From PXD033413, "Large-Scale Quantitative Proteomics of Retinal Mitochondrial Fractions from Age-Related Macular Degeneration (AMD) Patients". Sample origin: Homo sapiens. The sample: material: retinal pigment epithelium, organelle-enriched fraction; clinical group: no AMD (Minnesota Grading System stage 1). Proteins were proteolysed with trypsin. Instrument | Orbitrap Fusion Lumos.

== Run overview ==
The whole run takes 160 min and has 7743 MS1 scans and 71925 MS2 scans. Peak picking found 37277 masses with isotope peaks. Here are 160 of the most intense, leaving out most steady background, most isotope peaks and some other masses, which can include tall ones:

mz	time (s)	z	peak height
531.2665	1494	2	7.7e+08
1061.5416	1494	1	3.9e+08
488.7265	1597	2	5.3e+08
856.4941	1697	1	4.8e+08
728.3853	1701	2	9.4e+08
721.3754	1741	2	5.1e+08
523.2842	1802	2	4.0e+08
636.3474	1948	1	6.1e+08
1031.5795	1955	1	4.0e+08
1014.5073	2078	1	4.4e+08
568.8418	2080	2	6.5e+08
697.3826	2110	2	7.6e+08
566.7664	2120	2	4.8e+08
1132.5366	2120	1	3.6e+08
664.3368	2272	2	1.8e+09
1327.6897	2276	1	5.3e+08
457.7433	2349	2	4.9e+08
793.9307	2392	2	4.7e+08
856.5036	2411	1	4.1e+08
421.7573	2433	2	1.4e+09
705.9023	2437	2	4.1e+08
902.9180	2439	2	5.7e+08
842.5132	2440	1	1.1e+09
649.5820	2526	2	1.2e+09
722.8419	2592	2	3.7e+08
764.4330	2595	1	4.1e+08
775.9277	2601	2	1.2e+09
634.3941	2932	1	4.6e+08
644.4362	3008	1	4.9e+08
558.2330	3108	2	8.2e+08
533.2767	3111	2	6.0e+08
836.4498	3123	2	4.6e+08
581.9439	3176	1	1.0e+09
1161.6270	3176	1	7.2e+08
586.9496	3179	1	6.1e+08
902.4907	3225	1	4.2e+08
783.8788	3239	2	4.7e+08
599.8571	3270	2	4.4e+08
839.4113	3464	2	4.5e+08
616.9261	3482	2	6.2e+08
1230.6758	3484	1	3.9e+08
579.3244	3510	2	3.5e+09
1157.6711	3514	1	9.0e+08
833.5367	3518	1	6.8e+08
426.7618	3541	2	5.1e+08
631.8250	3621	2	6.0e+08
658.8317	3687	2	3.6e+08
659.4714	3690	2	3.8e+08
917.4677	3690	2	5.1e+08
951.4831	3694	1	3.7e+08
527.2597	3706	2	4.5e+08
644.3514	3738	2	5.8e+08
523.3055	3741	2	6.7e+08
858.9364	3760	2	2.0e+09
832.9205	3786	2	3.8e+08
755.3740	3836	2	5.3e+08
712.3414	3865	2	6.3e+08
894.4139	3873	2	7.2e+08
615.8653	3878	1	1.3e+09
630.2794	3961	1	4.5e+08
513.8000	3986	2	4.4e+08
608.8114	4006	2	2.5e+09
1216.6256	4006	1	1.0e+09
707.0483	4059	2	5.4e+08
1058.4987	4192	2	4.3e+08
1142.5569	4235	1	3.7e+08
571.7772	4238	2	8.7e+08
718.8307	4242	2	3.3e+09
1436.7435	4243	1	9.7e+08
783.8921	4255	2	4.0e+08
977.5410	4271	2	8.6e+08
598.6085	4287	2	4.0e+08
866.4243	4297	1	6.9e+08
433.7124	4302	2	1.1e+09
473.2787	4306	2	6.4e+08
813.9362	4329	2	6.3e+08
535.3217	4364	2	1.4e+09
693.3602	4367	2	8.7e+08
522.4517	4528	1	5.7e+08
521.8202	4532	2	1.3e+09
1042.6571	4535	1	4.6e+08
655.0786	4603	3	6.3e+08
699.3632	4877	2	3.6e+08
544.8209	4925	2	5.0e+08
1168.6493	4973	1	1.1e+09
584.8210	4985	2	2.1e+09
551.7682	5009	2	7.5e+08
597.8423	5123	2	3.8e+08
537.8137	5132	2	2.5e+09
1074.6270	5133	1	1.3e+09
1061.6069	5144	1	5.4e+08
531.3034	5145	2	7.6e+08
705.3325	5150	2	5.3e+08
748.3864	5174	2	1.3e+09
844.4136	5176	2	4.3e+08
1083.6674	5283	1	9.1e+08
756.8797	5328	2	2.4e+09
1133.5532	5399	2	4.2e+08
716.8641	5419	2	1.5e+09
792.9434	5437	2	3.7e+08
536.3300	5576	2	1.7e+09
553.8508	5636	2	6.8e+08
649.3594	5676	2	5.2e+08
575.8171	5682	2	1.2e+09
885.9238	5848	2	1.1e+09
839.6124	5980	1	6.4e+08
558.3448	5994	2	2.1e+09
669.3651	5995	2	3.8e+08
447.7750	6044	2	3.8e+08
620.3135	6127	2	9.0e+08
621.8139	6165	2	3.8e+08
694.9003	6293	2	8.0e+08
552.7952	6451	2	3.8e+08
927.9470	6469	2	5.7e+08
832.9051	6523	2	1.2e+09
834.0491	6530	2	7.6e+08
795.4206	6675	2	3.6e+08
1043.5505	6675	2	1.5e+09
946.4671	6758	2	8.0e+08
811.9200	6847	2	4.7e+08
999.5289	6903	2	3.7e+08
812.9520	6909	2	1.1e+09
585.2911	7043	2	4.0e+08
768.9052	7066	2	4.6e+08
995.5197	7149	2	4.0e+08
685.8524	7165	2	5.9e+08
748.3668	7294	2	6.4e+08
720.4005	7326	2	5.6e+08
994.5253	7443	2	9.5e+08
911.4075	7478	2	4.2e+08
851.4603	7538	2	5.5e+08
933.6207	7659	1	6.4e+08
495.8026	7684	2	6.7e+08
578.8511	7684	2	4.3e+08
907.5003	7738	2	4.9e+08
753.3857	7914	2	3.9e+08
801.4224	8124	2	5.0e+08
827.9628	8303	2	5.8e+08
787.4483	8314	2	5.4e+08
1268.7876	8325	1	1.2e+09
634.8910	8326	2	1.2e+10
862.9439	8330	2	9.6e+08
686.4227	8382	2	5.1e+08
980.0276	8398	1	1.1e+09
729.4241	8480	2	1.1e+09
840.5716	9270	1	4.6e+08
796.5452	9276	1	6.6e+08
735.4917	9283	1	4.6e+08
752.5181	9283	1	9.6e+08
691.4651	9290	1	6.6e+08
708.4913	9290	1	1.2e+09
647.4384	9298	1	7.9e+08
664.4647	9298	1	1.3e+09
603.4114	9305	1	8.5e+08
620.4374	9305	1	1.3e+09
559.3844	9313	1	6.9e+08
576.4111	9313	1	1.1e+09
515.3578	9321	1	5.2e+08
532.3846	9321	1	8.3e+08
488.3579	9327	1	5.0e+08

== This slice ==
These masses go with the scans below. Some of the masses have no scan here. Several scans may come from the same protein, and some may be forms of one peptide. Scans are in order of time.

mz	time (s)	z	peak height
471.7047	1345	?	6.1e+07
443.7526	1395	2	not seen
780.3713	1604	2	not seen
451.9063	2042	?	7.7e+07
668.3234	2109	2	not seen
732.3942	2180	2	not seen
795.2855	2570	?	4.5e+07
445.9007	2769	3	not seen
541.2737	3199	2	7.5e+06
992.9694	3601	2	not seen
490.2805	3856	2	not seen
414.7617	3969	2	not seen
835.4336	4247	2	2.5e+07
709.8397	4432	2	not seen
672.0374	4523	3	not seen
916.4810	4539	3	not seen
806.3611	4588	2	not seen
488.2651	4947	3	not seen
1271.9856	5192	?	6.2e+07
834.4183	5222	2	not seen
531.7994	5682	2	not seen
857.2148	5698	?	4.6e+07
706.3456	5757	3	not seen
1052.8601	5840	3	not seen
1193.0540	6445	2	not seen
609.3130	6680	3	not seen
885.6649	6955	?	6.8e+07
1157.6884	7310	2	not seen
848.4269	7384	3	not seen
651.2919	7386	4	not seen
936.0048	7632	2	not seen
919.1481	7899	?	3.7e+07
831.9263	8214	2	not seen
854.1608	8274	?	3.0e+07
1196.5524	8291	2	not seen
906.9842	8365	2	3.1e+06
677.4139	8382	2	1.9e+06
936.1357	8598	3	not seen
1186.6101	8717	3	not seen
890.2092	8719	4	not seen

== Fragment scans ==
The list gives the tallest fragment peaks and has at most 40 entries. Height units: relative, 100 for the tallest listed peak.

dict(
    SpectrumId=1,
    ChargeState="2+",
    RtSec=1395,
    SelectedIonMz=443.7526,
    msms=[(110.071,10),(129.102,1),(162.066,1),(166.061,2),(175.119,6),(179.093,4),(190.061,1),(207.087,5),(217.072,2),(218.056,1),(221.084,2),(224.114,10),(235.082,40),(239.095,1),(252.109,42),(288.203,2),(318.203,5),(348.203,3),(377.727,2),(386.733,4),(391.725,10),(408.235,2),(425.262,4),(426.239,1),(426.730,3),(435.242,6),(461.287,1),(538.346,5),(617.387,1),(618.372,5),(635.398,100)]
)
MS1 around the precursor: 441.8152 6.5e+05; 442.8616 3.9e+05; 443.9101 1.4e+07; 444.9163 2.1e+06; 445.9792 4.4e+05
Top hit: NHPLHIR
Estimated confidence: 0.99
From: 2-hydroxyacyl-CoA lyase 2 (ILVBL, A1L0T0)
Fragment ions: 110.071 (immonium H); 175.119 (y1); 224.114 (a2); 235.082 (b2-NH3); 252.109 (b2); 288.203 (y2); 318.203 (y5²⁺); 348.203 (internal-HPL); 386.733 (y6²⁺); 408.235 (y3-NH3); 425.262 (y3); 435.242 (p-NH3²⁺); 461.287 (internal-PLHI); 538.346 (y4); 618.372 (y5-NH3); 635.398 (y5)

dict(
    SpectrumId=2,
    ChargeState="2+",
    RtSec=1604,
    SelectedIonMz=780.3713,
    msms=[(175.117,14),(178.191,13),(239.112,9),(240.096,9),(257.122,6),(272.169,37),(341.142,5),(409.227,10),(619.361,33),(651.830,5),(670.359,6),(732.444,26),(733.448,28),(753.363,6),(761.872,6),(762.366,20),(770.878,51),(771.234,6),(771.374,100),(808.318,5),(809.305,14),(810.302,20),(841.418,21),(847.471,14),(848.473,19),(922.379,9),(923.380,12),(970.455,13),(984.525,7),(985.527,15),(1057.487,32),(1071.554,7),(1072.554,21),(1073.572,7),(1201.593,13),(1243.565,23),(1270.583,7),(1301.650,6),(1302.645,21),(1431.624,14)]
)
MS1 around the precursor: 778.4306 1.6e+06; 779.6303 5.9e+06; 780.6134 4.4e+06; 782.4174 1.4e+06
Top hit: KGMWSEGNGSHTIR
Estimated confidence: 0.99
From: Staphylococcal nuclease domain-containing protein 1 (SND1, Q7KZF4)
Fragment ions: 175.117 (y1); 670.359 (y6); 841.418 (y8); 970.455 (y9); 1057.487 (y10); 1243.565 (y11); 1431.624 (y13)
Probably mixed in: QQTESHDLPLHPR (2+, m/z 779.39): 257.122 (b2); 272.169 (y2); 409.227 (y3); 619.361 (y5); 732.444 (y6); 847.471 (y7); 984.525 (y8); 1071.554 (y9); 1301.650 (y11)

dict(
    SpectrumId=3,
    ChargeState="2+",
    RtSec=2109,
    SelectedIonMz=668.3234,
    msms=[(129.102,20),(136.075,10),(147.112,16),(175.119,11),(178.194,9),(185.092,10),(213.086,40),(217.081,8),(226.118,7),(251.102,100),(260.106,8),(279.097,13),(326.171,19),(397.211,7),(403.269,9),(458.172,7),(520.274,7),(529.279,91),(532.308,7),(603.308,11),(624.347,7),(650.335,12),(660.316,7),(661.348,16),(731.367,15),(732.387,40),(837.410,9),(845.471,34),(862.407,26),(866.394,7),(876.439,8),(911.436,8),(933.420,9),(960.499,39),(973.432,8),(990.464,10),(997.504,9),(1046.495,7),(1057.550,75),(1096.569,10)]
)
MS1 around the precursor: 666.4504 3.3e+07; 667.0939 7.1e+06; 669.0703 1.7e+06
Top hit: DYPDLAEEAGKK
Estimated confidence: 0.99
From: Sterol carrier protein 2 (SCP2, P22307)
Fragment ions: 129.102 (y1-H2O); 136.075 (immonium Y); 147.112 (y1); 185.092 (internal-PD-CO); 213.086 (internal-PD); 251.102 (a2); 279.097 (b2); 326.171 (internal-PDL); 403.269 (y4); 520.274 (y10-H2O²⁺); 529.279 (y10²⁺); 532.308 (y5); 661.348 (y6); 732.387 (y7); 845.471 (y8); 960.499 (y9); 1057.550 (y10)
Probably mixed in: ESMQMQVEAER (2+, m/z 669.29): 175.119 (y1); 217.081 (b2); 603.308 (y5); 731.367 (y6); 862.407 (y7); 990.464 (y8)

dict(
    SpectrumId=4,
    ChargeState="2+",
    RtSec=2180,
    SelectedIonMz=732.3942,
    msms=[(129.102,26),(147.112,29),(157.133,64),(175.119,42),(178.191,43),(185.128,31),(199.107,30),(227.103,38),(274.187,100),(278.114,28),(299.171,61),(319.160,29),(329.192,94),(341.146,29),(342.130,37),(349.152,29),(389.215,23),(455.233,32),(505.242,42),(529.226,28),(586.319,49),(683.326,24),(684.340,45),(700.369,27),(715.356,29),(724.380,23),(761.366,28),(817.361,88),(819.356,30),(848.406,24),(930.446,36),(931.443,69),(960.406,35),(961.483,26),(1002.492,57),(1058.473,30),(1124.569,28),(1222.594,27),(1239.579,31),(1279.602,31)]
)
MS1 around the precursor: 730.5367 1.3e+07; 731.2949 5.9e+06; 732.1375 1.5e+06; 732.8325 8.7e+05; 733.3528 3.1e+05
Top hit: KLFNLSKEDDVR
Estimated confidence: 0.99
From: Small ribosomal subunit protein eS6 (RPS6, P62753)
Fragment ions: 175.119 (y1); 274.187 (y2); 389.215 (y3); 761.366 (y6); 848.406 (y7); 961.483 (y8); 1222.594 (y10)

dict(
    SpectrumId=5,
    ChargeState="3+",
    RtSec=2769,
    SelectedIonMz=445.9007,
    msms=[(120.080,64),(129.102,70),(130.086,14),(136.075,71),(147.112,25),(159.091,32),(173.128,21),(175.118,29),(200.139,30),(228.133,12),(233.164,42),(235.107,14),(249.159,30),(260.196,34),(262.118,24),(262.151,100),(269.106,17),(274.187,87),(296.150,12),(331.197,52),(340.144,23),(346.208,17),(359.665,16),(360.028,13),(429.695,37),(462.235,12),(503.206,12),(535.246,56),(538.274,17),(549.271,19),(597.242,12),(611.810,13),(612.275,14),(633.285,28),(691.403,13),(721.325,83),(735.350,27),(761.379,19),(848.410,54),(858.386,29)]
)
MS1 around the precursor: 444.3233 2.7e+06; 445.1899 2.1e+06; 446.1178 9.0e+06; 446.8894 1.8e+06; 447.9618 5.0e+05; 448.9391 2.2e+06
Relative to scan 4, this peptide measures about 128.09 Da lighter. Recurring here: that scan's y1, y2, y6 and y7.
Top hit: LFNLSKEDDVR
Estimated confidence: 0.99
From: Small ribosomal subunit protein eS6 (RPS6, P62753)
Fragment ions: 120.080 (immonium F); 175.118 (y1); 233.164 (a2); 274.187 (y2); 462.235 (internal-FNLS); 538.274 (y9²⁺); 611.810 (y10²⁺); 633.285 (y5); 761.379 (y6); 848.410 (y7)

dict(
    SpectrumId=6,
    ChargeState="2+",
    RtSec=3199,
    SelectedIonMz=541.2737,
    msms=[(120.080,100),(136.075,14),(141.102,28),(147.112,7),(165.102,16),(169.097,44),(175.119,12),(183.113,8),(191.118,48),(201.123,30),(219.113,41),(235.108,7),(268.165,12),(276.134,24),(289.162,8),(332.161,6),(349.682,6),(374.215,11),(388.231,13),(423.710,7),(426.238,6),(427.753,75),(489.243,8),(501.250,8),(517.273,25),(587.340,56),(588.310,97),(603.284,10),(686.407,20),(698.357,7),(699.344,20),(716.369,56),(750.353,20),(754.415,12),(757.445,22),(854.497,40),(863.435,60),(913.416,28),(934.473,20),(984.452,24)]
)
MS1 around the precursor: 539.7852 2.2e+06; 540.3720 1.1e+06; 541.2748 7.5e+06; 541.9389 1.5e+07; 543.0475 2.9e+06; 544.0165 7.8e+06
Top hit: FAFQAEVNR
Estimated confidence: 0.99
From: Endoplasmin (HSP90B1, P14625)
Fragment ions: 120.080 (immonium F); 175.119 (y1); 191.118 (a2); 219.113 (b2); 276.134 (internal-FQ); 289.162 (y2); 349.682 (y6-H2O²⁺); 388.231 (y3); 423.710 (y7-NH3²⁺); 517.273 (y4); 588.310 (y5); 698.357 (y6-H2O); 699.344 (y6-NH3); 716.369 (y6); 863.435 (y7); 934.473 (y8)
Probably mixed in: EVPAVPETLK (2+, m/z 541.81): 147.112 (y1); 587.340 (y5); 686.407 (y6); 757.445 (y7); 854.497 (y8)

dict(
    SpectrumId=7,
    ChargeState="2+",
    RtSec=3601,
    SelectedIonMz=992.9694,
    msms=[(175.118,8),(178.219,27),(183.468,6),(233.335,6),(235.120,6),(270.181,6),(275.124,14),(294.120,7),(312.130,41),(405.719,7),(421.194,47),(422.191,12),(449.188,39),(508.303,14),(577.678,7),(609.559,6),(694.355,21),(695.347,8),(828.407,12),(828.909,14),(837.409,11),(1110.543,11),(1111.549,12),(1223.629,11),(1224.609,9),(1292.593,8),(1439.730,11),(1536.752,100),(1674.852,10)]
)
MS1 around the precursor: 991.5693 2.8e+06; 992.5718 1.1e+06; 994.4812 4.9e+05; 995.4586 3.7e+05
Top hit: SSHHPTDITSLDQYVER
Estimated confidence: 0.90
From: Endoplasmin (HSP90B1, P14625)
Fragment ions: 175.118 (y1); 235.120 (internal-HP); 275.124 (internal-HH); 294.120 (b3-H2O); 312.130 (b3); 421.194 (a4); 449.188 (b4); 694.355 (y5); 828.407 (y14-H2O²⁺); 828.909 (y14-H2O²⁺+i); 837.409 (y14²⁺); 1110.543 (y9); 1111.549 (y9+i); 1223.629 (y10); 1536.752 (y13)

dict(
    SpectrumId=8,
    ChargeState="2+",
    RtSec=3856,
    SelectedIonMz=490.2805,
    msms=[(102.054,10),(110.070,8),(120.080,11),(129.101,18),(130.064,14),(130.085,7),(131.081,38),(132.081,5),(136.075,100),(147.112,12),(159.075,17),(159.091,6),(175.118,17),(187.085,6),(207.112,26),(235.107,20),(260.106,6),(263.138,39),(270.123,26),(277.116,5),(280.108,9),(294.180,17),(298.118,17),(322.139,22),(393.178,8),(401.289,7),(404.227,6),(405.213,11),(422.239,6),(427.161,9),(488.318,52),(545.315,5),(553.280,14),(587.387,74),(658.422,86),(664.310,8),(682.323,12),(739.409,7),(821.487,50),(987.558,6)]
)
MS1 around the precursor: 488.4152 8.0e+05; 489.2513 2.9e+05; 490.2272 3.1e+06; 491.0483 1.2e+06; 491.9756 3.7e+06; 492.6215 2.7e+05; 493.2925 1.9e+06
Top hit: SAYAVSLLR
Estimated confidence: 0.99
From: Tetratricopeptide repeat protein 7A (TTC7A, Q9ULT0)
Fragment ions: 131.081 (a2); 136.075 (immonium Y); 159.075 (b2); 175.118 (y1); 207.112 (internal-AY-CO); 235.107 (internal-AY); 322.139 (b3); 393.178 (b4); 401.289 (y3); 405.213 (internal-AYAV); 488.318 (y4); 587.387 (y5); 658.422 (y6); 821.487 (y7)

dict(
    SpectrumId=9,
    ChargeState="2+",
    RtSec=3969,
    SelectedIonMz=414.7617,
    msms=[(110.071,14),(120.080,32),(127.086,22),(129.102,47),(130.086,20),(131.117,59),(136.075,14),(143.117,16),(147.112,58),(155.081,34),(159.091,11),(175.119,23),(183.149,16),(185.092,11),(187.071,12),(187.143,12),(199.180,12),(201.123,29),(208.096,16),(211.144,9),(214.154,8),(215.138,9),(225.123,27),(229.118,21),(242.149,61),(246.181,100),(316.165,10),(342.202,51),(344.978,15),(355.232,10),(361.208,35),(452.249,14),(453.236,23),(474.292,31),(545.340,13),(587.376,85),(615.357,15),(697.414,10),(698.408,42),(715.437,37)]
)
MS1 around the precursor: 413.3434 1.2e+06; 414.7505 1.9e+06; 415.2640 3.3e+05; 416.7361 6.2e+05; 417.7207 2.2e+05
Top hit: LQLLDVK
Estimated confidence: 0.99
From: Protein VAC14 homolog (VAC14, Q08AM6)
Fragment ions: 129.102 (y1-H2O); 130.086 (y1-NH3); 147.112 (y1); 201.123 (internal-LD-CO); 214.154 (a2); 225.123 (b2-NH3); 229.118 (internal-LD); 242.149 (b2); 246.181 (y2); 342.202 (internal-LLD); 355.232 (b3); 361.208 (y3); 474.292 (y4); 587.376 (y5); 698.408 (y6-NH3); 715.437 (y6)

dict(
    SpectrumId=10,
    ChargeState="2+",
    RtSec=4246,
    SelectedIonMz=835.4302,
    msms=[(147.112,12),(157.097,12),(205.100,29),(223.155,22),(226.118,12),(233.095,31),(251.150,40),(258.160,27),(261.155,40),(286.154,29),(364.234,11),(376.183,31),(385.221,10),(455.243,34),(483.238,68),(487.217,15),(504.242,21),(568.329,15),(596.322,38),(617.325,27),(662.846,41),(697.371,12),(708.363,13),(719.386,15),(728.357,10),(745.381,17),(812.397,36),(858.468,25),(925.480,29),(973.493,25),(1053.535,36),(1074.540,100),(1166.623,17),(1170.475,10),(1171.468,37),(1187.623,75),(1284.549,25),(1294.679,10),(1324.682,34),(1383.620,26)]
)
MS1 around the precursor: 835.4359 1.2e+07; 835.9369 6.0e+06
Top hit: TMLHLTDIQLQDNK
Estimated confidence: 0.99
From: Phosphatidylinositol-3-phosphatase SAC1 (SACM1L, Q9NTJ5)
Fragment ions: 147.112 (y1); 205.100 (a2); 223.155 (internal-LH-CO); 233.095 (b2); 251.150 (internal-LH); 261.155 (y2); 364.234 (internal-LHL); 376.183 (y3); 455.243 (a4); 483.238 (b4); 487.217 (y4-NH3); 504.242 (y4); 568.329 (a5); 596.322 (b5); 617.325 (y5); 662.846 (y11²⁺); 697.371 (b6); 719.386 (y12²⁺); 728.357 (y6-NH3); 745.381 (y6); 812.397 (b7); 858.468 (y7); 925.480 (b8); 973.493 (y8); 1053.535 (b9); 1074.540 (y9); 1166.623 (b10); 1187.623 (y10); 1294.679 (b11); 1324.682 (y11)

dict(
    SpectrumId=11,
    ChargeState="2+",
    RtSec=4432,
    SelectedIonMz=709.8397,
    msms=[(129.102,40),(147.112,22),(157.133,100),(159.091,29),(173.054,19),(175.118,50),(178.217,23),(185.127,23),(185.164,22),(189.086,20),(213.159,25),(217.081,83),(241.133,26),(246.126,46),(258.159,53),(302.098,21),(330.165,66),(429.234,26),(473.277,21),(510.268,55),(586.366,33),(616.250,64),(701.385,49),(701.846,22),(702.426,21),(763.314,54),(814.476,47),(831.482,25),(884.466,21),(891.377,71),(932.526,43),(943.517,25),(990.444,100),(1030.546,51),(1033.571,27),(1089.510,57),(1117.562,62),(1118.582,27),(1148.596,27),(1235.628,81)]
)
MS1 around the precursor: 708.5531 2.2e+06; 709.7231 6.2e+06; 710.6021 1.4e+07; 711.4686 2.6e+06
Top hit: SEIVVQFPC(+57.02)SD(-18.01)R
Estimated confidence: 0.65
Other candidates: SEIVVQFPC(+57.02)S(-18.01)DR (confidence 0.25)
The doubt is over which residue is modified.
From: Retinoid isomerohydrolase (RPE65, Q16518)
Fragment ions (first sequence): 175.118 (y1); 189.086 (a2); 217.081 (b2); 330.165 (b3); 429.234 (b4); 616.250 (y5); 763.314 (y6); 891.377 (y7); 990.444 (y8); 1089.510 (y9)

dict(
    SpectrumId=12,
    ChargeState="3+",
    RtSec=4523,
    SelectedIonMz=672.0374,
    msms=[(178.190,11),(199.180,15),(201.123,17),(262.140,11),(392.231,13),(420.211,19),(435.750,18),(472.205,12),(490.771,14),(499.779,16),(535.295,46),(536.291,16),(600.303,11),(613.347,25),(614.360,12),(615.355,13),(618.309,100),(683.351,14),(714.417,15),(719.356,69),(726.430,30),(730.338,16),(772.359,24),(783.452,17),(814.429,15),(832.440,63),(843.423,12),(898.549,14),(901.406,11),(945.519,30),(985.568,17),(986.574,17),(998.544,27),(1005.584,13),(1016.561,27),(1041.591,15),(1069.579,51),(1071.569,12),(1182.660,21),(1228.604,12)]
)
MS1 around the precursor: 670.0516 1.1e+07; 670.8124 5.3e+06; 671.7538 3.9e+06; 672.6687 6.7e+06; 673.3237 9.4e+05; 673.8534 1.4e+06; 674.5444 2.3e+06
Top hit: RPLM(+15.99)VLGSQALLTPTSADK
Estimated confidence: 0.99
From: 2-hydroxyacyl-CoA lyase 2 (ILVBL, A1L0T0)
Fragment ions: 262.140 (y2); 392.231 (b7²⁺); 420.211 (y4); 435.750 (b8²⁺); 472.205 (internal-PTSAD); 490.771 (b9-H2O²⁺); 499.779 (b9²⁺); 535.295 (b10²⁺); 600.303 (y6-H2O); 613.347 (b5); 618.309 (y6); 719.356 (y7); 726.430 (b6); 783.452 (b7); 814.429 (y8-H2O); 832.440 (y8); 945.519 (y9); 998.544 (b9); 1005.584 (b10-CH4SO); 1016.561 (y10); 1041.591 (a10); 1069.579 (b10); 1182.660 (b11)

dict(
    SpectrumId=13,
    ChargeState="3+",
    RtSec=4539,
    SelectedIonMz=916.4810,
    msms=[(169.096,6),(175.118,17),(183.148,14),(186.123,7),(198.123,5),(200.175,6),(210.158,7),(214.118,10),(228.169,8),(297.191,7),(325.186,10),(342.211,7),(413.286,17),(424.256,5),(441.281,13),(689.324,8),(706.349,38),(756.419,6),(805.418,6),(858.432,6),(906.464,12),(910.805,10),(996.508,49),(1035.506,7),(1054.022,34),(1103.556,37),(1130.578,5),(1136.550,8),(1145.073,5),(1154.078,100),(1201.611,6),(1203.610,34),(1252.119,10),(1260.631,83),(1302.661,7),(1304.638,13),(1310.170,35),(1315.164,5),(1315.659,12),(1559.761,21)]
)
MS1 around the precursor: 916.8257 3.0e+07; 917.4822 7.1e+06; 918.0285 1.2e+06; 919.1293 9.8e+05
Top hit: KVNVTVDYIRPASPATETVPAFSER
Estimated confidence: 0.99
From: Staphylococcal nuclease domain-containing protein 1 (SND1, Q7KZF4)
Fragment ions: 169.096 (internal-PA); 175.118 (y1); 186.123 (internal-VN-CO); 200.175 (a2); 210.158 (b2-H2O); 214.118 (internal-VN); 228.169 (b2); 325.186 (b3-NH3); 342.211 (b3); 413.286 (a4); 424.256 (b4-NH3); 441.281 (b4); 689.324 (y6-NH3); 706.349 (y6); 756.419 (b7); 805.418 (y7); 858.432 (y16²⁺); 906.464 (y8); 910.805 (p-NH3³⁺); 996.508 (y18²⁺); 1035.506 (y9); 1054.022 (y19²⁺); 1103.556 (y20²⁺); 1136.550 (y10); 1145.073 (y21-H2O²⁺); 1154.078 (y21²⁺); 1203.610 (y22²⁺); 1252.119 (y23-NH3²⁺); 1260.631 (y23²⁺); 1304.638 (y12); 1310.170 (y24²⁺); 1559.761 (y15)

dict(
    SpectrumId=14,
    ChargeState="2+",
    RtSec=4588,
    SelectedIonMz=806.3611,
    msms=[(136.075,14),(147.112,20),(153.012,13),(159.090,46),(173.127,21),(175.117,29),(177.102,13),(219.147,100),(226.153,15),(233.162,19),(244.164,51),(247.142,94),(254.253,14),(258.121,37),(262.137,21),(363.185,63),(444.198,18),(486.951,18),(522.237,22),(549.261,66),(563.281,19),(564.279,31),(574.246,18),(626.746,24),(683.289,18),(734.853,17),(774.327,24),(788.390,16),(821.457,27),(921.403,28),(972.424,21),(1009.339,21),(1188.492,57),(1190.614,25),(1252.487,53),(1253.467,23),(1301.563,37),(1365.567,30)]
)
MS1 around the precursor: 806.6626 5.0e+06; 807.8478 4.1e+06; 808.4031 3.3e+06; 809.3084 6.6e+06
Top hit: VFITDDFHDM(+15.99)MPK
Estimated confidence: 0.50
Other candidates: VFITDDFHDMM(+15.99)PK (confidence 0.50)
The doubt is over which residue is modified.
From: Endoplasmin (HSP90B1, P14625)
Fragment ions (first sequence): 147.112 (y1); 219.147 (a2); 226.153 (y2-H2O); 244.164 (y2); 247.142 (b2); 522.237 (y4); 626.746 (y10²⁺); 683.289 (y11²⁺); 774.327 (y6); 1188.492 (y10-CH4SO); 1252.487 (y10); 1365.567 (y11)

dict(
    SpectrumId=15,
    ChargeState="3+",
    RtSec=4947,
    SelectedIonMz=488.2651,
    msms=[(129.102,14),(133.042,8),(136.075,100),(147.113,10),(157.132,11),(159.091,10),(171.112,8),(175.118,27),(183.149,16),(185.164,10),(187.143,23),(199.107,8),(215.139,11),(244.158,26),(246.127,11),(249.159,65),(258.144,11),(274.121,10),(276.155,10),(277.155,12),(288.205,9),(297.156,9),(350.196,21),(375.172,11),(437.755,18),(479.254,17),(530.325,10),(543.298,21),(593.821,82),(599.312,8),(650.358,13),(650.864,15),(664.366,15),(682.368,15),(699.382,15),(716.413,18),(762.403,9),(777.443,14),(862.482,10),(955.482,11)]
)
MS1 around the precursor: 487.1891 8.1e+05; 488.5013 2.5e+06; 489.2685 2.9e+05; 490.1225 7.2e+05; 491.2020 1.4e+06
Top hit: YLTIC(+57.02)LPDVGRR
Estimated confidence: 0.99
From: Visual pigment-like receptor peropsin (RRH, O14718)
Fragment ions: 133.042 (immonium C(cam)); 136.075 (immonium Y); 175.118 (y1); 187.143 (internal-LT-CO); 215.139 (internal-LT); 244.158 (y4²⁺); 246.127 (internal-IC(+57.02)-CO); 249.159 (a2); 274.121 (internal-IC(+57.02)); 277.155 (b2); 350.196 (y6²⁺); 543.298 (y9²⁺); 593.821 (y10²⁺); 650.358 (y11²⁺); 650.864 (y11²⁺+i); 682.368 (y6-NH3); 699.382 (y6); 955.482 (y8-NH3)

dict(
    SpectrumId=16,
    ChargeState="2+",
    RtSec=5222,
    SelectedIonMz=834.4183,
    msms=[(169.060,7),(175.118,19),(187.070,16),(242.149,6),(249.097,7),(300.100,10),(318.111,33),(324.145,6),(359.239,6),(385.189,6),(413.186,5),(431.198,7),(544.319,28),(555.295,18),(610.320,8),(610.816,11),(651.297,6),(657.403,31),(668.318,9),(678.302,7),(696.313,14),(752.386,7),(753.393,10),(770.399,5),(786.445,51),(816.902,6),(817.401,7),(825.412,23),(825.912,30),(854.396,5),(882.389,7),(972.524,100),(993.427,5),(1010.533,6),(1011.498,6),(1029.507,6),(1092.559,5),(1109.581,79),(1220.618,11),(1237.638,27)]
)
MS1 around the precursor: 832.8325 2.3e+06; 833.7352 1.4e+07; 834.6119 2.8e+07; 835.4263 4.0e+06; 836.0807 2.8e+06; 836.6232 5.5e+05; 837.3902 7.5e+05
Top hit: EGMLQHWELGQALR
Estimated confidence: 0.99
From: Lysosomal acid phosphatase (ACP2, P11117)
Fragment ions: 169.060 (b2-H2O); 175.118 (y1); 187.070 (b2); 242.149 (internal-LQ); 300.100 (b3-H2O); 318.111 (b3); 324.145 (internal-HW); 359.239 (y3); 413.186 (b4-H2O); 431.198 (b4); 544.319 (y5); 555.295 (y9²⁺); 610.320 (y10-H2O²⁺); 610.816 (y10-NH3²⁺); 657.403 (y6); 668.318 (a6); 678.302 (b6-H2O); 696.313 (b6); 786.445 (y7); 825.412 (p-H2O²⁺); 825.912 (p-H2O²⁺+i); 854.396 (a7); 882.389 (b7); 972.524 (y8); 993.427 (b8-H2O); 1092.559 (y9-NH3); 1109.581 (y9); 1220.618 (y10-NH3); 1237.638 (y10)

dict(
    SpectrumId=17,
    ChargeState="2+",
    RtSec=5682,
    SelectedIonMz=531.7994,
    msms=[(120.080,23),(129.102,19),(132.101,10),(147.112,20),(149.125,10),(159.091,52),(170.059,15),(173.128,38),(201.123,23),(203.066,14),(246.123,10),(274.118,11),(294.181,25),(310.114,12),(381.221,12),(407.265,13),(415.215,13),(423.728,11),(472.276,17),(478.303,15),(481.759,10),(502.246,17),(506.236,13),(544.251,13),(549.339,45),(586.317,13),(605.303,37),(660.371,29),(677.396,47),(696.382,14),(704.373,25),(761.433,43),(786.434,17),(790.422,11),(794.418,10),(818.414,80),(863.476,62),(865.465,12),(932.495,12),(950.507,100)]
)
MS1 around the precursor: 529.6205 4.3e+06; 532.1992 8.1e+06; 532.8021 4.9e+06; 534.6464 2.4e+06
Top hit: DGHPVVVNIL
Estimated confidence: 0.99
From: 2-hydroxyacyl-CoA lyase 2 (ILVBL, A1L0T0)
Fragment ions: 132.101 (y1); 310.114 (b3); 506.236 (b5); 605.303 (b6); 704.373 (b7); 790.422 (a8); 818.414 (b8)

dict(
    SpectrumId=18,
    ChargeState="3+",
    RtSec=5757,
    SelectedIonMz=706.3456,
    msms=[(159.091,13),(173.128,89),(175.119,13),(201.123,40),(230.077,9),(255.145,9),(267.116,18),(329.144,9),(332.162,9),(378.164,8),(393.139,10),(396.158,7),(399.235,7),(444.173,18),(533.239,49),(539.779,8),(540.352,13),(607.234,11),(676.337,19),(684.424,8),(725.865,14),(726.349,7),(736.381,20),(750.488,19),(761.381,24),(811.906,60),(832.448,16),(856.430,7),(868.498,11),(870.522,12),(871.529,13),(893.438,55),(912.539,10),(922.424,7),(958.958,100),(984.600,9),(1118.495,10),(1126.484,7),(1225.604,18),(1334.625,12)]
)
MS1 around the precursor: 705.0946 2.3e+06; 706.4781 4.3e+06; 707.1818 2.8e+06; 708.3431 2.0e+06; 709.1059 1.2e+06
Top hit: TVMYTAVGSEWRPFGYPR
Estimated confidence: 0.99
From: Mitochondrial chaperone BCS1 (BCS1L, Q9Y276)
Fragment ions: 159.091 (immonium W); 173.128 (a2); 175.119 (y1); 201.123 (b2); 255.145 (y2-NH3); 332.162 (b3); 396.158 (internal-MYT); 539.779 (y8²⁺); 676.337 (y11²⁺); 725.865 (y12²⁺); 736.381 (y6); 761.381 (y13²⁺); 811.906 (y14²⁺); 893.438 (y15²⁺); 958.958 (y16²⁺); 1334.625 (y11-NH3)

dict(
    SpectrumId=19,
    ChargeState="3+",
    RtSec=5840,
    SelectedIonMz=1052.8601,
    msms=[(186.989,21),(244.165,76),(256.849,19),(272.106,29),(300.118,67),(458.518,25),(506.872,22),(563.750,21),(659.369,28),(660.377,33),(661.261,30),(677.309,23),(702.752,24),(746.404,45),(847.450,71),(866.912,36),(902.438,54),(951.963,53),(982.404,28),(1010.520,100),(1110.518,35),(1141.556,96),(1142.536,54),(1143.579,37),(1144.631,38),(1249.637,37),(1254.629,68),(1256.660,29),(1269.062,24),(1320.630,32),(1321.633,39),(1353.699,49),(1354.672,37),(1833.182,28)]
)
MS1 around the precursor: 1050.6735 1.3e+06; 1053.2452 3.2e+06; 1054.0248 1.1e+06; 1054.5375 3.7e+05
Top hit: ASMENQPHSKPLPSDIAVIMYTSGSTGLPK
Estimated confidence: 0.90
From: Fatty acid CoA ligase Acsl3 (ACSL3, O95573)
Fragment ions: 244.165 (y2); 272.106 (b3-H2O); 300.118 (internal-PSD); 659.369 (y7); 660.377 (internal-PHSKPL); 661.261 (b6); 746.404 (y8); 847.450 (y9); 866.912 (b16²⁺); 902.438 (b17²⁺); 951.963 (b18²⁺); 982.404 (b9); 1010.520 (y10); 1141.556 (y11); 1254.629 (y12); 1320.630 (b12); 1321.633 (b25²⁺); 1353.699 (y13)

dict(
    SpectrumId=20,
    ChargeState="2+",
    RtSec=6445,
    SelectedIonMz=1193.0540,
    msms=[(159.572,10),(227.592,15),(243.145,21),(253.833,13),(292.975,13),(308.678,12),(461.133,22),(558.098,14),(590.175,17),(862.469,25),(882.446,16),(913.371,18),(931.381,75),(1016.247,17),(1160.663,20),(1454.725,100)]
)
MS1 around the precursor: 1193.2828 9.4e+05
Top hit: C(+39.99)TTDENKVPYFNAPVYLENK
Estimated confidence: 0.35
Other candidates: none of these (confidence 0.65)
From: H/ACA ribonucleoprotein complex subunit 1 (GAR1, Q9NY12), if the peptide is right
Fragment ions: 243.145 (y2-H2O); 461.133 (b4); 590.175 (b5); 862.469 (y7); 913.371 (b8-H2O); 931.381 (b8); 1454.725 (y12)

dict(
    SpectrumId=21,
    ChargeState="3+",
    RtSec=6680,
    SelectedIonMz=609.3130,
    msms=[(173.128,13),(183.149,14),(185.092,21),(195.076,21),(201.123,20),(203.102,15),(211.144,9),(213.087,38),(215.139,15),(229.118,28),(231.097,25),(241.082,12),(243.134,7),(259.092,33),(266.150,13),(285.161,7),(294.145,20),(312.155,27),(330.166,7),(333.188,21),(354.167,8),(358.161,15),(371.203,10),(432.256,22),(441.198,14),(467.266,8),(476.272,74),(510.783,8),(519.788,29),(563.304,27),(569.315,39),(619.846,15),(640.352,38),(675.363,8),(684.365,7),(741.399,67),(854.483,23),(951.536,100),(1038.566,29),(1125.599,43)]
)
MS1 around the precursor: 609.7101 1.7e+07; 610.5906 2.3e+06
Top hit: ETVEELSSPLTAHVTGR
Estimated confidence: 0.99
From: Retinoid isomerohydrolase (RPE65, Q16518)
Fragment ions: 173.128 (internal-TV-CO); 183.149 (internal-PL-CO); 185.092 (internal-SP); 201.123 (internal-TV); 203.102 (a2); 211.144 (internal-PL); 213.087 (b2-H2O); 215.139 (internal-LT); 229.118 (internal-VE); 231.097 (b2); 241.082 (internal-EE-H2O); 243.134 (internal-EL); 259.092 (internal-EE); 285.161 (y5²⁺); 312.155 (b3-H2O); 330.166 (b3); 333.188 (y3); 358.161 (internal-VEE); 371.203 (y7²⁺); 432.256 (y4); 441.198 (b4-H2O); 467.266 (y9-H2O²⁺); 476.272 (y9²⁺); 510.783 (y10-H2O²⁺); 519.788 (y10²⁺); 563.304 (y11²⁺); 569.315 (y5); 619.846 (y12²⁺); 640.352 (y6); 675.363 (y13-H2O²⁺); 684.365 (y13²⁺); 741.399 (y7); 854.483 (y8); 951.536 (y9); 1038.566 (y10); 1125.599 (y11)

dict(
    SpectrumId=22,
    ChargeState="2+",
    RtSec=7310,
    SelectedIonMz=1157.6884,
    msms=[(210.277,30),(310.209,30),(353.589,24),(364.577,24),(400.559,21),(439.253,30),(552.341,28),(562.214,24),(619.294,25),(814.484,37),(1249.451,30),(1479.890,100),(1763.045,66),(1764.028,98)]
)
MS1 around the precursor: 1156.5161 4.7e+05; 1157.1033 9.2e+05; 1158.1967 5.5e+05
Top hit: IPVIEPSVPELVVKPGATVTLR
Estimated confidence: 0.60
Other candidates: none of these (confidence 0.40)
From: Macrophage colony-stimulating factor 1 receptor (CSF1R, P07333), if the peptide is right
Fragment ions: 310.209 (b3); 439.253 (internal-PVIE); 552.341 (b5); 814.484 (y8); 1479.890 (y14); 1763.045 (y17)

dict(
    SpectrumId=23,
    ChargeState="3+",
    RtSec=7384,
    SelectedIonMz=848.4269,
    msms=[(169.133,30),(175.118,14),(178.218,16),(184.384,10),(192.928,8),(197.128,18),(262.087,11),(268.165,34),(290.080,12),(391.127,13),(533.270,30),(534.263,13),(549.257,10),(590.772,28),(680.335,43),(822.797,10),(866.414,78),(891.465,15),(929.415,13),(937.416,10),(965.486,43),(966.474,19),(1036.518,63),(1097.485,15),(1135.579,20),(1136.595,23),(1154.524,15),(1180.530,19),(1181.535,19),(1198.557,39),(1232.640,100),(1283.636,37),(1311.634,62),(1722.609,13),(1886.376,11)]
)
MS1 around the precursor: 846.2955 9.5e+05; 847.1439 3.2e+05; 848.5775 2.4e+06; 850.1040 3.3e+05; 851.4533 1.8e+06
Top hit: C(+57.02)ETSPRPTPATLPVAVWFGATER
Estimated confidence: 0.99
From: Plexin-B1 (PLXNB1, O43157)
Fragment ions: 169.133 (internal-PV-CO); 175.118 (y1); 197.128 (internal-PV); 262.087 (a2); 268.165 (internal-PVA); 290.080 (b2); 391.127 (b3); 533.270 (y5); 549.257 (b10²⁺); 590.772 (b11-H2O²⁺); 680.335 (y6); 866.414 (y7); 929.415 (b8); 965.486 (y8); 1036.518 (y9); 1135.579 (y10); 1180.530 (b11-H2O); 1181.535 (b11-NH3); 1198.557 (b11); 1232.640 (y11); 1283.636 (a12); 1311.634 (b12)

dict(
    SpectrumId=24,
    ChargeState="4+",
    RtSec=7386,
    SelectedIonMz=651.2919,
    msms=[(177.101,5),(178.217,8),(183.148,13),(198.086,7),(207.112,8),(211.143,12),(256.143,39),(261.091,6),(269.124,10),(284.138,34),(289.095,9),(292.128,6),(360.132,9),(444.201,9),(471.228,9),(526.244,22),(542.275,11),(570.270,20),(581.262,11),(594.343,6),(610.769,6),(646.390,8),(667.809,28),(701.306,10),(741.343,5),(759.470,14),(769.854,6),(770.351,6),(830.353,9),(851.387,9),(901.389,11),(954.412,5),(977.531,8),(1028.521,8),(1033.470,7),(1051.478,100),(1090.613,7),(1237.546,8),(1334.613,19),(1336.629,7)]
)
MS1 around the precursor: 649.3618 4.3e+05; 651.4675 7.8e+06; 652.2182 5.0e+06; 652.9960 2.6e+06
Top hit: AGC(+57.02)APLMEAYGFPWPEMLHC(+57.02)HK
Estimated confidence: 0.99
From: Secreted frizzled-related protein 5 (SFRP5, Q5T4F7)
Fragment ions: 183.148 (internal-PL-CO); 211.143 (internal-PL); 256.143 (internal-PW-CO); 261.091 (internal-ME); 284.138 (internal-PW); 289.095 (b3); 292.128 (internal-AYG); 360.132 (b4); 444.201 (y3); 471.228 (internal-PLME); 526.244 (y8²⁺); 542.275 (a6); 570.270 (b6); 581.262 (y4); 610.769 (y9-NH3²⁺); 667.809 (y10²⁺); 701.306 (b7); 741.343 (y11²⁺); 769.854 (y12²⁺); 770.351 (y12²⁺+i); 830.353 (b8); 851.387 (y13²⁺); 901.389 (b9); 1033.470 (y8-H2O); 1051.478 (y8); 1237.546 (y9); 1334.613 (y10)

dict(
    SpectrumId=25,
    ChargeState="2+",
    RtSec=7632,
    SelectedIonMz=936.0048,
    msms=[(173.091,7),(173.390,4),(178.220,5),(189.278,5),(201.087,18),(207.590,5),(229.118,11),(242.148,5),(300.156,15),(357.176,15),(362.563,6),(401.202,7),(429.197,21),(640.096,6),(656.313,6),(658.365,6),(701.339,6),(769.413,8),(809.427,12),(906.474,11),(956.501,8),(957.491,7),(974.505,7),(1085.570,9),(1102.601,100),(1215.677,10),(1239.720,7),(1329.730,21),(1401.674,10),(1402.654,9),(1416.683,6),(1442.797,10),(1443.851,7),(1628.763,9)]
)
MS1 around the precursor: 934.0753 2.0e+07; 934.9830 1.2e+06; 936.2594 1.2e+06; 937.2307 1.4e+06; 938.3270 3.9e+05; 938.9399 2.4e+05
Top hit: AEVEINIPVTFH(+57.02)GLFK
Estimated confidence: 0.70
Other candidates: none of these (confidence 0.30)
From: Retinoid isomerohydrolase (RPE65, Q16518), if the peptide is right
Fragment ions: 173.091 (a2); 201.087 (b2); 229.118 (internal-EV); 300.156 (b3); 357.176 (internal-EIN); 401.202 (a4); 429.197 (b4); 656.313 (b6); 658.365 (y5); 769.413 (b7); 906.474 (y7); 1085.570 (y9-NH3); 1102.601 (y9); 1215.677 (y10); 1329.730 (y11); 1442.797 (y12)

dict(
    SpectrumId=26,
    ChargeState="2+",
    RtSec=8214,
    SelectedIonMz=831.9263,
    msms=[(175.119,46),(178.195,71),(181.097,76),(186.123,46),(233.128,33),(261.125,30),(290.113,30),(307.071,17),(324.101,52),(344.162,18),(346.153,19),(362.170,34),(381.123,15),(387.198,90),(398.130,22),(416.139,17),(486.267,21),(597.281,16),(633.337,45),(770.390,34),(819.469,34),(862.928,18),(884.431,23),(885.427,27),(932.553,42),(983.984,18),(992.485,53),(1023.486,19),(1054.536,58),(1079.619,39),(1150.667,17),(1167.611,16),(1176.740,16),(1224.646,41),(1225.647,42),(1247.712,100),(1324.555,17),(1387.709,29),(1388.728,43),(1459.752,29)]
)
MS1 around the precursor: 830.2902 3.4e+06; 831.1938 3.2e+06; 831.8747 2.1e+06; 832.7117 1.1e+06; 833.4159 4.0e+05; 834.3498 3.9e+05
Top hit: QDGDPAFLYLLSAPR
Estimated confidence: 0.90
From: Sharpin (SHARPIN, Q9H0F6)
Fragment ions: 175.119 (y1); 398.130 (b4-H2O); 416.139 (b4); 819.469 (y7); 932.553 (y8); 1079.619 (y9); 1150.667 (y10); 1247.712 (y11)
Probably mixed in: YC(+57.02)GKPYTYAYGLGLNHFVPDR (3+, m/z 831.07): 324.101 (b2); 381.123 (b3); 387.198 (y3); 486.267 (y4); 633.337 (y5); 770.390 (y6); 884.431 (y7); 1054.536 (y9); 1224.646 (y11); 1324.555 (b11); 1387.709 (y12)

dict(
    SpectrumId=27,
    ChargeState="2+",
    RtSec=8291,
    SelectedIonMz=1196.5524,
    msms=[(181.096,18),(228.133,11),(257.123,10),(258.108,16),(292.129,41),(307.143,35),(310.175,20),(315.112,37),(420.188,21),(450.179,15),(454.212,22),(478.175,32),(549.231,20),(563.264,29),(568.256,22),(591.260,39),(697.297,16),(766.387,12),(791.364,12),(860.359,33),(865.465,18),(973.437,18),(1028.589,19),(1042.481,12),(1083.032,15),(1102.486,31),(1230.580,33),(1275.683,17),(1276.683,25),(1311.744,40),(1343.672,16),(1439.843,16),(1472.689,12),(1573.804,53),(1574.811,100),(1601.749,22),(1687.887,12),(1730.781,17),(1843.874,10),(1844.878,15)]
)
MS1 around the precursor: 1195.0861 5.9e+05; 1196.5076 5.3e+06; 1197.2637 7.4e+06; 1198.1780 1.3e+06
Top hit: YQQELEEEIKELYENFC(+57.02)K
Estimated confidence: 0.99
From: Atlastin-3 (ATL3, Q6DD88)
Fragment ions: 257.123 (internal-QQ); 258.108 (internal-QE); 292.129 (b2); 307.143 (y2); 420.188 (b3); 454.212 (y3); 549.231 (b4); 568.256 (y4); 697.297 (y5); 860.359 (y6); 973.437 (y7); 1042.481 (y16-NH3²⁺); 1102.486 (y8); 1230.580 (y9); 1343.672 (y10); 1601.749 (y12); 1730.781 (y13); 1843.874 (y14); 1844.878 (y14+i)

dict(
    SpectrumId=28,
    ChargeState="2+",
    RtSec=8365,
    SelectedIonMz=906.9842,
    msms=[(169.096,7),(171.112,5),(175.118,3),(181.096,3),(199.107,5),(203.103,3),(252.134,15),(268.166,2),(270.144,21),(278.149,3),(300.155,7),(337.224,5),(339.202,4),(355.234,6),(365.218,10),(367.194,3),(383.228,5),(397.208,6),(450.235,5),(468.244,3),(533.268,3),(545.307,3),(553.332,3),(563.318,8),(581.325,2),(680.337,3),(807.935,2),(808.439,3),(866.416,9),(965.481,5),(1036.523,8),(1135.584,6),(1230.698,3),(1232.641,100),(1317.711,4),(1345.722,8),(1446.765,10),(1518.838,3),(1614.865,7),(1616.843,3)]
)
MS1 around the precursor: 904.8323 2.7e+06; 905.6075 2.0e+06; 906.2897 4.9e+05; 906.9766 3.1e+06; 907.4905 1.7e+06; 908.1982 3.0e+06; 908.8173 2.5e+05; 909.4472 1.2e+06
Compared with scan 23, this peptide measures about 730.31 Da lighter. The peaks in common include that scan's y1, y5, y6, y7, y8, y9, y10 and y11. Shifted by that mass: scan 23's b8 to 199.107 (b2 here), b11 to 468.244 (b5 here), b12 to 581.325 (b6 here).
Top hit: PTPATLPVAVWFGATER
Estimated confidence: 0.98
From: Plexin-B1 (PLXNB1, O43157)
Fragment ions: 169.096 (internal-PA); 171.112 (a2); 175.118 (y1); 181.096 (b2-H2O); 199.107 (b2); 252.134 (internal-TPA-H2O); 268.166 (a3); 270.144 (internal-TPA); 278.149 (b3-H2O); 339.202 (a4); 367.194 (b4); 383.228 (internal-PATL); 450.235 (b5-H2O); 468.244 (b5); 533.268 (y5); 553.332 (a6); 563.318 (b6-H2O); 581.325 (b6); 680.337 (y6); 807.935 (y15²⁺); 808.439 (y15²⁺+i); 866.416 (y7); 965.481 (y8); 1036.523 (y9); 1135.584 (y10); 1232.641 (y11); 1345.722 (y12); 1446.765 (y13); 1614.865 (y15)

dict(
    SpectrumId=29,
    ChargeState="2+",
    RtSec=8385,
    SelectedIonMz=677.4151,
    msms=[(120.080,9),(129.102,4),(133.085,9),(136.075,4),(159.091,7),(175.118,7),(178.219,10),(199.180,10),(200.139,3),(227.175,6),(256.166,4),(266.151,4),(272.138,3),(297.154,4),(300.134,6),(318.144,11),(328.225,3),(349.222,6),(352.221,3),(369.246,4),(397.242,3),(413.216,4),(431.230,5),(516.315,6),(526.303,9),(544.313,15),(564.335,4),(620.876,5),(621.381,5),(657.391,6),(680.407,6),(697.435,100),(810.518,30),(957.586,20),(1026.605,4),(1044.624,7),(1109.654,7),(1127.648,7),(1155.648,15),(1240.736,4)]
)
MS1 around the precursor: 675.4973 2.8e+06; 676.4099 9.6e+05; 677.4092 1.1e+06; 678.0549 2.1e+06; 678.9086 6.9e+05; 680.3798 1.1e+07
Top hit: LLTS(-18.01)FLPAQLLR
Estimated confidence: 0.75
Other candidates: LLT(-18.01)SFLPAQLLR (confidence 0.15)
The doubt is over which residue is modified.
From: Amino acid transporter heavy chain SLC3A2 (SLC3A2, P08195)
Fragment ions (first sequence): 120.080 (immonium F); 175.118 (y1); 199.180 (a2); 227.175 (b2); 297.154 (internal-PAQ); 300.134 (internal-TS(-18.01)F-H2O); 318.144 (internal-TS(-18.01)F); 328.225 (b3); 349.222 (y6²⁺); 369.246 (a4); 397.242 (b4); 431.230 (internal-LTS(-18.01)F); 516.315 (a5); 526.303 (b5-H2O); 544.313 (b5); 564.335 (y10²⁺); 620.876 (y11²⁺); 621.381 (y11²⁺+i); 657.391 (b6); 680.407 (y6-NH3); 697.435 (y6); 810.518 (y7); 957.586 (y8); 1026.605 (y9); 1109.654 (y10-H2O); 1127.648 (y10); 1240.736 (y11)

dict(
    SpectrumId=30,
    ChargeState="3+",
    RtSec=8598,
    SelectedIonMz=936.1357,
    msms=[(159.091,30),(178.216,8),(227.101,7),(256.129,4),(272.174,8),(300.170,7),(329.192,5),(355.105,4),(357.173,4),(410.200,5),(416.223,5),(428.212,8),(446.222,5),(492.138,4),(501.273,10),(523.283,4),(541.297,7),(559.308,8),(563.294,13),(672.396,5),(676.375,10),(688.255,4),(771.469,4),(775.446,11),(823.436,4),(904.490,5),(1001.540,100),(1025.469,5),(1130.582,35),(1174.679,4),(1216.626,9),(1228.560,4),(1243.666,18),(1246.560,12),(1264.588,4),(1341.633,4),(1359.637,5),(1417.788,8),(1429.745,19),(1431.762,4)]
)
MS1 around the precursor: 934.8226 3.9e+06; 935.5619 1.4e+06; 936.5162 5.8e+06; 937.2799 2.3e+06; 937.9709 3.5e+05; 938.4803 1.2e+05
Top hit: TTATAILC(+57.02)SDETIWLEPEVLFSGPR
Estimated confidence: 0.99
From: Retinoid isomerohydrolase (RPE65, Q16518)
Fragment ions: 159.091 (immonium W); 227.101 (internal-EP); 256.129 (b3-H2O); 272.174 (y2); 300.170 (internal-IW); 329.192 (y3); 357.173 (b4-H2O); 416.223 (y4); 428.212 (b5-H2O); 446.222 (b5); 492.138 (internal-C(+57.02)SDE); 501.273 (y9²⁺); 541.297 (b6-H2O); 559.308 (b6); 563.294 (y5); 672.396 (b7); 676.375 (y6); 775.446 (y7); 904.490 (y8); 1001.540 (y9); 1130.582 (y10); 1216.626 (y21²⁺); 1243.666 (y11); 1246.560 (b12-H2O); 1264.588 (b12); 1359.637 (b13-H2O); 1429.745 (y12)

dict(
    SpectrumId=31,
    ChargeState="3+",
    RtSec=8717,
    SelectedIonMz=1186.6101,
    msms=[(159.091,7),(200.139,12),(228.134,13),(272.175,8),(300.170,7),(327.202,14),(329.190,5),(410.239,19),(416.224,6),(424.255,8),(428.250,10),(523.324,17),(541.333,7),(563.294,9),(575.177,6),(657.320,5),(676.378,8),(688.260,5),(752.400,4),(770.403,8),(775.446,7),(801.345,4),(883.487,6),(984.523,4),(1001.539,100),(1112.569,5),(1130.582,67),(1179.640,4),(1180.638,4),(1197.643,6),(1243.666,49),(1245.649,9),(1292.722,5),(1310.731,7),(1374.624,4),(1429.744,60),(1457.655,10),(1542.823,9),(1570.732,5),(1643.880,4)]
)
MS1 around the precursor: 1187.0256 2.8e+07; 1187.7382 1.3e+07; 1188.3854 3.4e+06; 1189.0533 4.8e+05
Relative to scan 30, this peptide measures about 751.42 Da heavier. Recurring here: that scan's y4, y5, y6, y7, y9, y10, y11 and y12. Moved by the same mass: that scan's b5 to 1197.643 (b12 here), b6 to 1310.731 (b13 here).
Top hit: NLVTLPNTTATAILC(+57.02)SDETIWLEPEVLFSGPR
Estimated confidence: 0.99
From: Retinoid isomerohydrolase (RPE65, Q16518)
Fragment ions: 159.091 (immonium W); 200.139 (a2); 228.134 (b2); 272.175 (y2); 300.170 (internal-IW); 327.202 (b3); 329.190 (y3); 410.239 (b4-H2O); 416.224 (y4); 428.250 (b4); 523.324 (b5-H2O); 541.333 (b5); 563.294 (y5); 676.378 (y6); 775.446 (y7); 1001.539 (y9); 1112.569 (y10-H2O); 1130.582 (y10); 1179.640 (b12-H2O); 1180.638 (b12-H2O+i); 1197.643 (b12); 1243.666 (y11); 1292.722 (b13-H2O); 1310.731 (b13); 1429.744 (y12); 1542.823 (y13); 1643.880 (y14)

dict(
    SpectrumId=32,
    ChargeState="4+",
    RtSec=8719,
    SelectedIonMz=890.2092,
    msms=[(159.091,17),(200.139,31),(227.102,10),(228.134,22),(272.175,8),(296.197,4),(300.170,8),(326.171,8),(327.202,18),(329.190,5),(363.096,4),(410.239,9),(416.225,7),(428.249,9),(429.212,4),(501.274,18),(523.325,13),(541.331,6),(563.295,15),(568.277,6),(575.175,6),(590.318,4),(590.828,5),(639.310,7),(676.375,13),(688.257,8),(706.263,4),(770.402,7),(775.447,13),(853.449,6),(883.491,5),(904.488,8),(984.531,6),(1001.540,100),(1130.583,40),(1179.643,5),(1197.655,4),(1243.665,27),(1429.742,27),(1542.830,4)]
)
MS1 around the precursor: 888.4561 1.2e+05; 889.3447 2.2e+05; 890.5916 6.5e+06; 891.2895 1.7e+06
The same neutral mass as scan 31, in a different charge state and at about the same time. Shared peaks include scan 31's y5, y6, y7, y9, y10, y11, y12 and y13.
Top hit: NLVTLPNTTATAILC(+57.02)SDETIWLEPEVLFSGPR
Estimated confidence: 0.99
From: Retinoid isomerohydrolase (RPE65, Q16518)
Fragment ions: 159.091 (immonium W); 200.139 (a2); 227.102 (internal-EP); 228.134 (b2); 272.175 (y2); 300.170 (internal-IW); 326.171 (internal-PEV); 327.202 (b3); 329.190 (y3); 363.096 (internal-C(+57.02)SD); 410.239 (b4-H2O); 416.225 (y4); 428.249 (b4); 429.212 (internal-WLE); 501.274 (y9²⁺); 523.325 (b5-H2O); 541.331 (b5); 563.295 (y5); 676.375 (y6); 775.447 (y7); 904.488 (y8); 1001.540 (y9); 1130.583 (y10); 1179.643 (b12-H2O); 1197.655 (b12); 1243.665 (y11); 1429.742 (y12); 1542.830 (y13)

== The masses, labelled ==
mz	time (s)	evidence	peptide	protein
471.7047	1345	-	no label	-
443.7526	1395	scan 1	NHPLHIR	ILVBL
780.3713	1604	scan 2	KGMWSEGNGSHTIR	SND1
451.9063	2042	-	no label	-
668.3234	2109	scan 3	DYPDLAEEAGKK	SCP2
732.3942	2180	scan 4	KLFNLSKEDDVR	RPS6
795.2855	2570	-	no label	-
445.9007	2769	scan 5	LFNLSKEDDVR	RPS6
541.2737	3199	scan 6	FAFQAEVNR	HSP90B1
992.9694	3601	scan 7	SSHHPTDITSLDQYVER	HSP90B1
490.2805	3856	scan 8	SAYAVSLLR	TTC7A
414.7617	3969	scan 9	LQLLDVK	VAC14
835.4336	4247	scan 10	TMLHLTDIQLQDNK	SACM1L
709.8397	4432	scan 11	SEIVVQFPC(+57.02)SD(-18.01)R (site uncertain)	RPE65
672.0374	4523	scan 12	RPLM(+15.99)VLGSQALLTPTSADK	ILVBL
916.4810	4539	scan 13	KVNVTVDYIRPASPATETVPAFSER	SND1
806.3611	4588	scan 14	VFITDDFHDM(+15.99)MPK (site uncertain)	HSP90B1
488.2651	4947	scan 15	YLTIC(+57.02)LPDVGRR	RRH
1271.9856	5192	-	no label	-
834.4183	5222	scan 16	EGMLQHWELGQALR	ACP2
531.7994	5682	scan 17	DGHPVVVNIL	ILVBL
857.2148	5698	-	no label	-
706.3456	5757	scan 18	TVMYTAVGSEWRPFGYPR	BCS1L
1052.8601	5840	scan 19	ASMENQPHSKPLPSDIAVIMYTSGSTGLPK	ACSL3
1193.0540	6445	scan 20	C(+39.99)TTDENKVPYFNAPVYLENK (only a guess)	GAR1, if the peptide is right
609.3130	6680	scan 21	ETVEELSSPLTAHVTGR	RPE65
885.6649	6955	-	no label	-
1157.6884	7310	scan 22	IPVIEPSVPELVVKPGATVTLR (uncertain)	CSF1R, if the peptide is right
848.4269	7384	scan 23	C(+57.02)ETSPRPTPATLPVAVWFGATER	PLXNB1
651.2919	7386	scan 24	AGC(+57.02)APLMEAYGFPWPEMLHC(+57.02)HK	SFRP5
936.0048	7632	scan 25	AEVEINIPVTFH(+57.02)GLFK (uncertain)	RPE65, if the peptide is right
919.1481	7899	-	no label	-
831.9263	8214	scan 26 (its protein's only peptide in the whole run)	QDGDPAFLYLLSAPR	SHARPIN (rests on one peptide)
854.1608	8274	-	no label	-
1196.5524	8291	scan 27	YQQELEEEIKELYENFC(+57.02)K	ATL3
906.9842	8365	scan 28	PTPATLPVAVWFGATER	PLXNB1
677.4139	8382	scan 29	LLTS(-18.01)FLPAQLLR (site uncertain)	SLC3A2
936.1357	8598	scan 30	TTATAILC(+57.02)SDETIWLEPEVLFSGPR	RPE65
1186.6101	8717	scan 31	NLVTLPNTTATAILC(+57.02)SDETIWLEPEVLFSGPR	RPE65
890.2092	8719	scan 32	NLVTLPNTTATAILC(+57.02)SDETIWLEPEVLFSGPR	RPE65

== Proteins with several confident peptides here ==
- Scans 1, 12 and 17: 3 peptides of 2-hydroxyacyl-CoA lyase 2 (ILVBL, A1L0T0). These scans cover residues 285-303, 328-334 and 610-619 of its 632 residues.
- Scans 2 and 13: 2 peptides of Staphylococcal nuclease domain-containing protein 1 (SND1, Q7KZF4). These scans cover residues 161-174 and 414-438 of its 910 residues.
- Scans 4 and 5: 2 peptides of Small ribosomal subunit protein eS6 (RPS6, P62753). These scans cover residues 143-154 of its 249 residues.
- Scans 6, 7 and 14: 3 peptides of Endoplasmin (HSP90B1, P14625). These scans cover residues 76-84, 416-428 and 514-530 of its 803 residues.
- Scans 11, 21, 30, 31 and 32: 4 peptides of Retinoid isomerohydrolase (RPE65, Q16518). These scans cover residues 17-33, 223-234 and 382-413 of its 533 residues. Scan 25 may belong here too.
- Scans 23 and 28: 2 peptides of Plexin-B1 (PLXNB1, O43157). These scans cover residues 1217-1239 of its 2135 residues.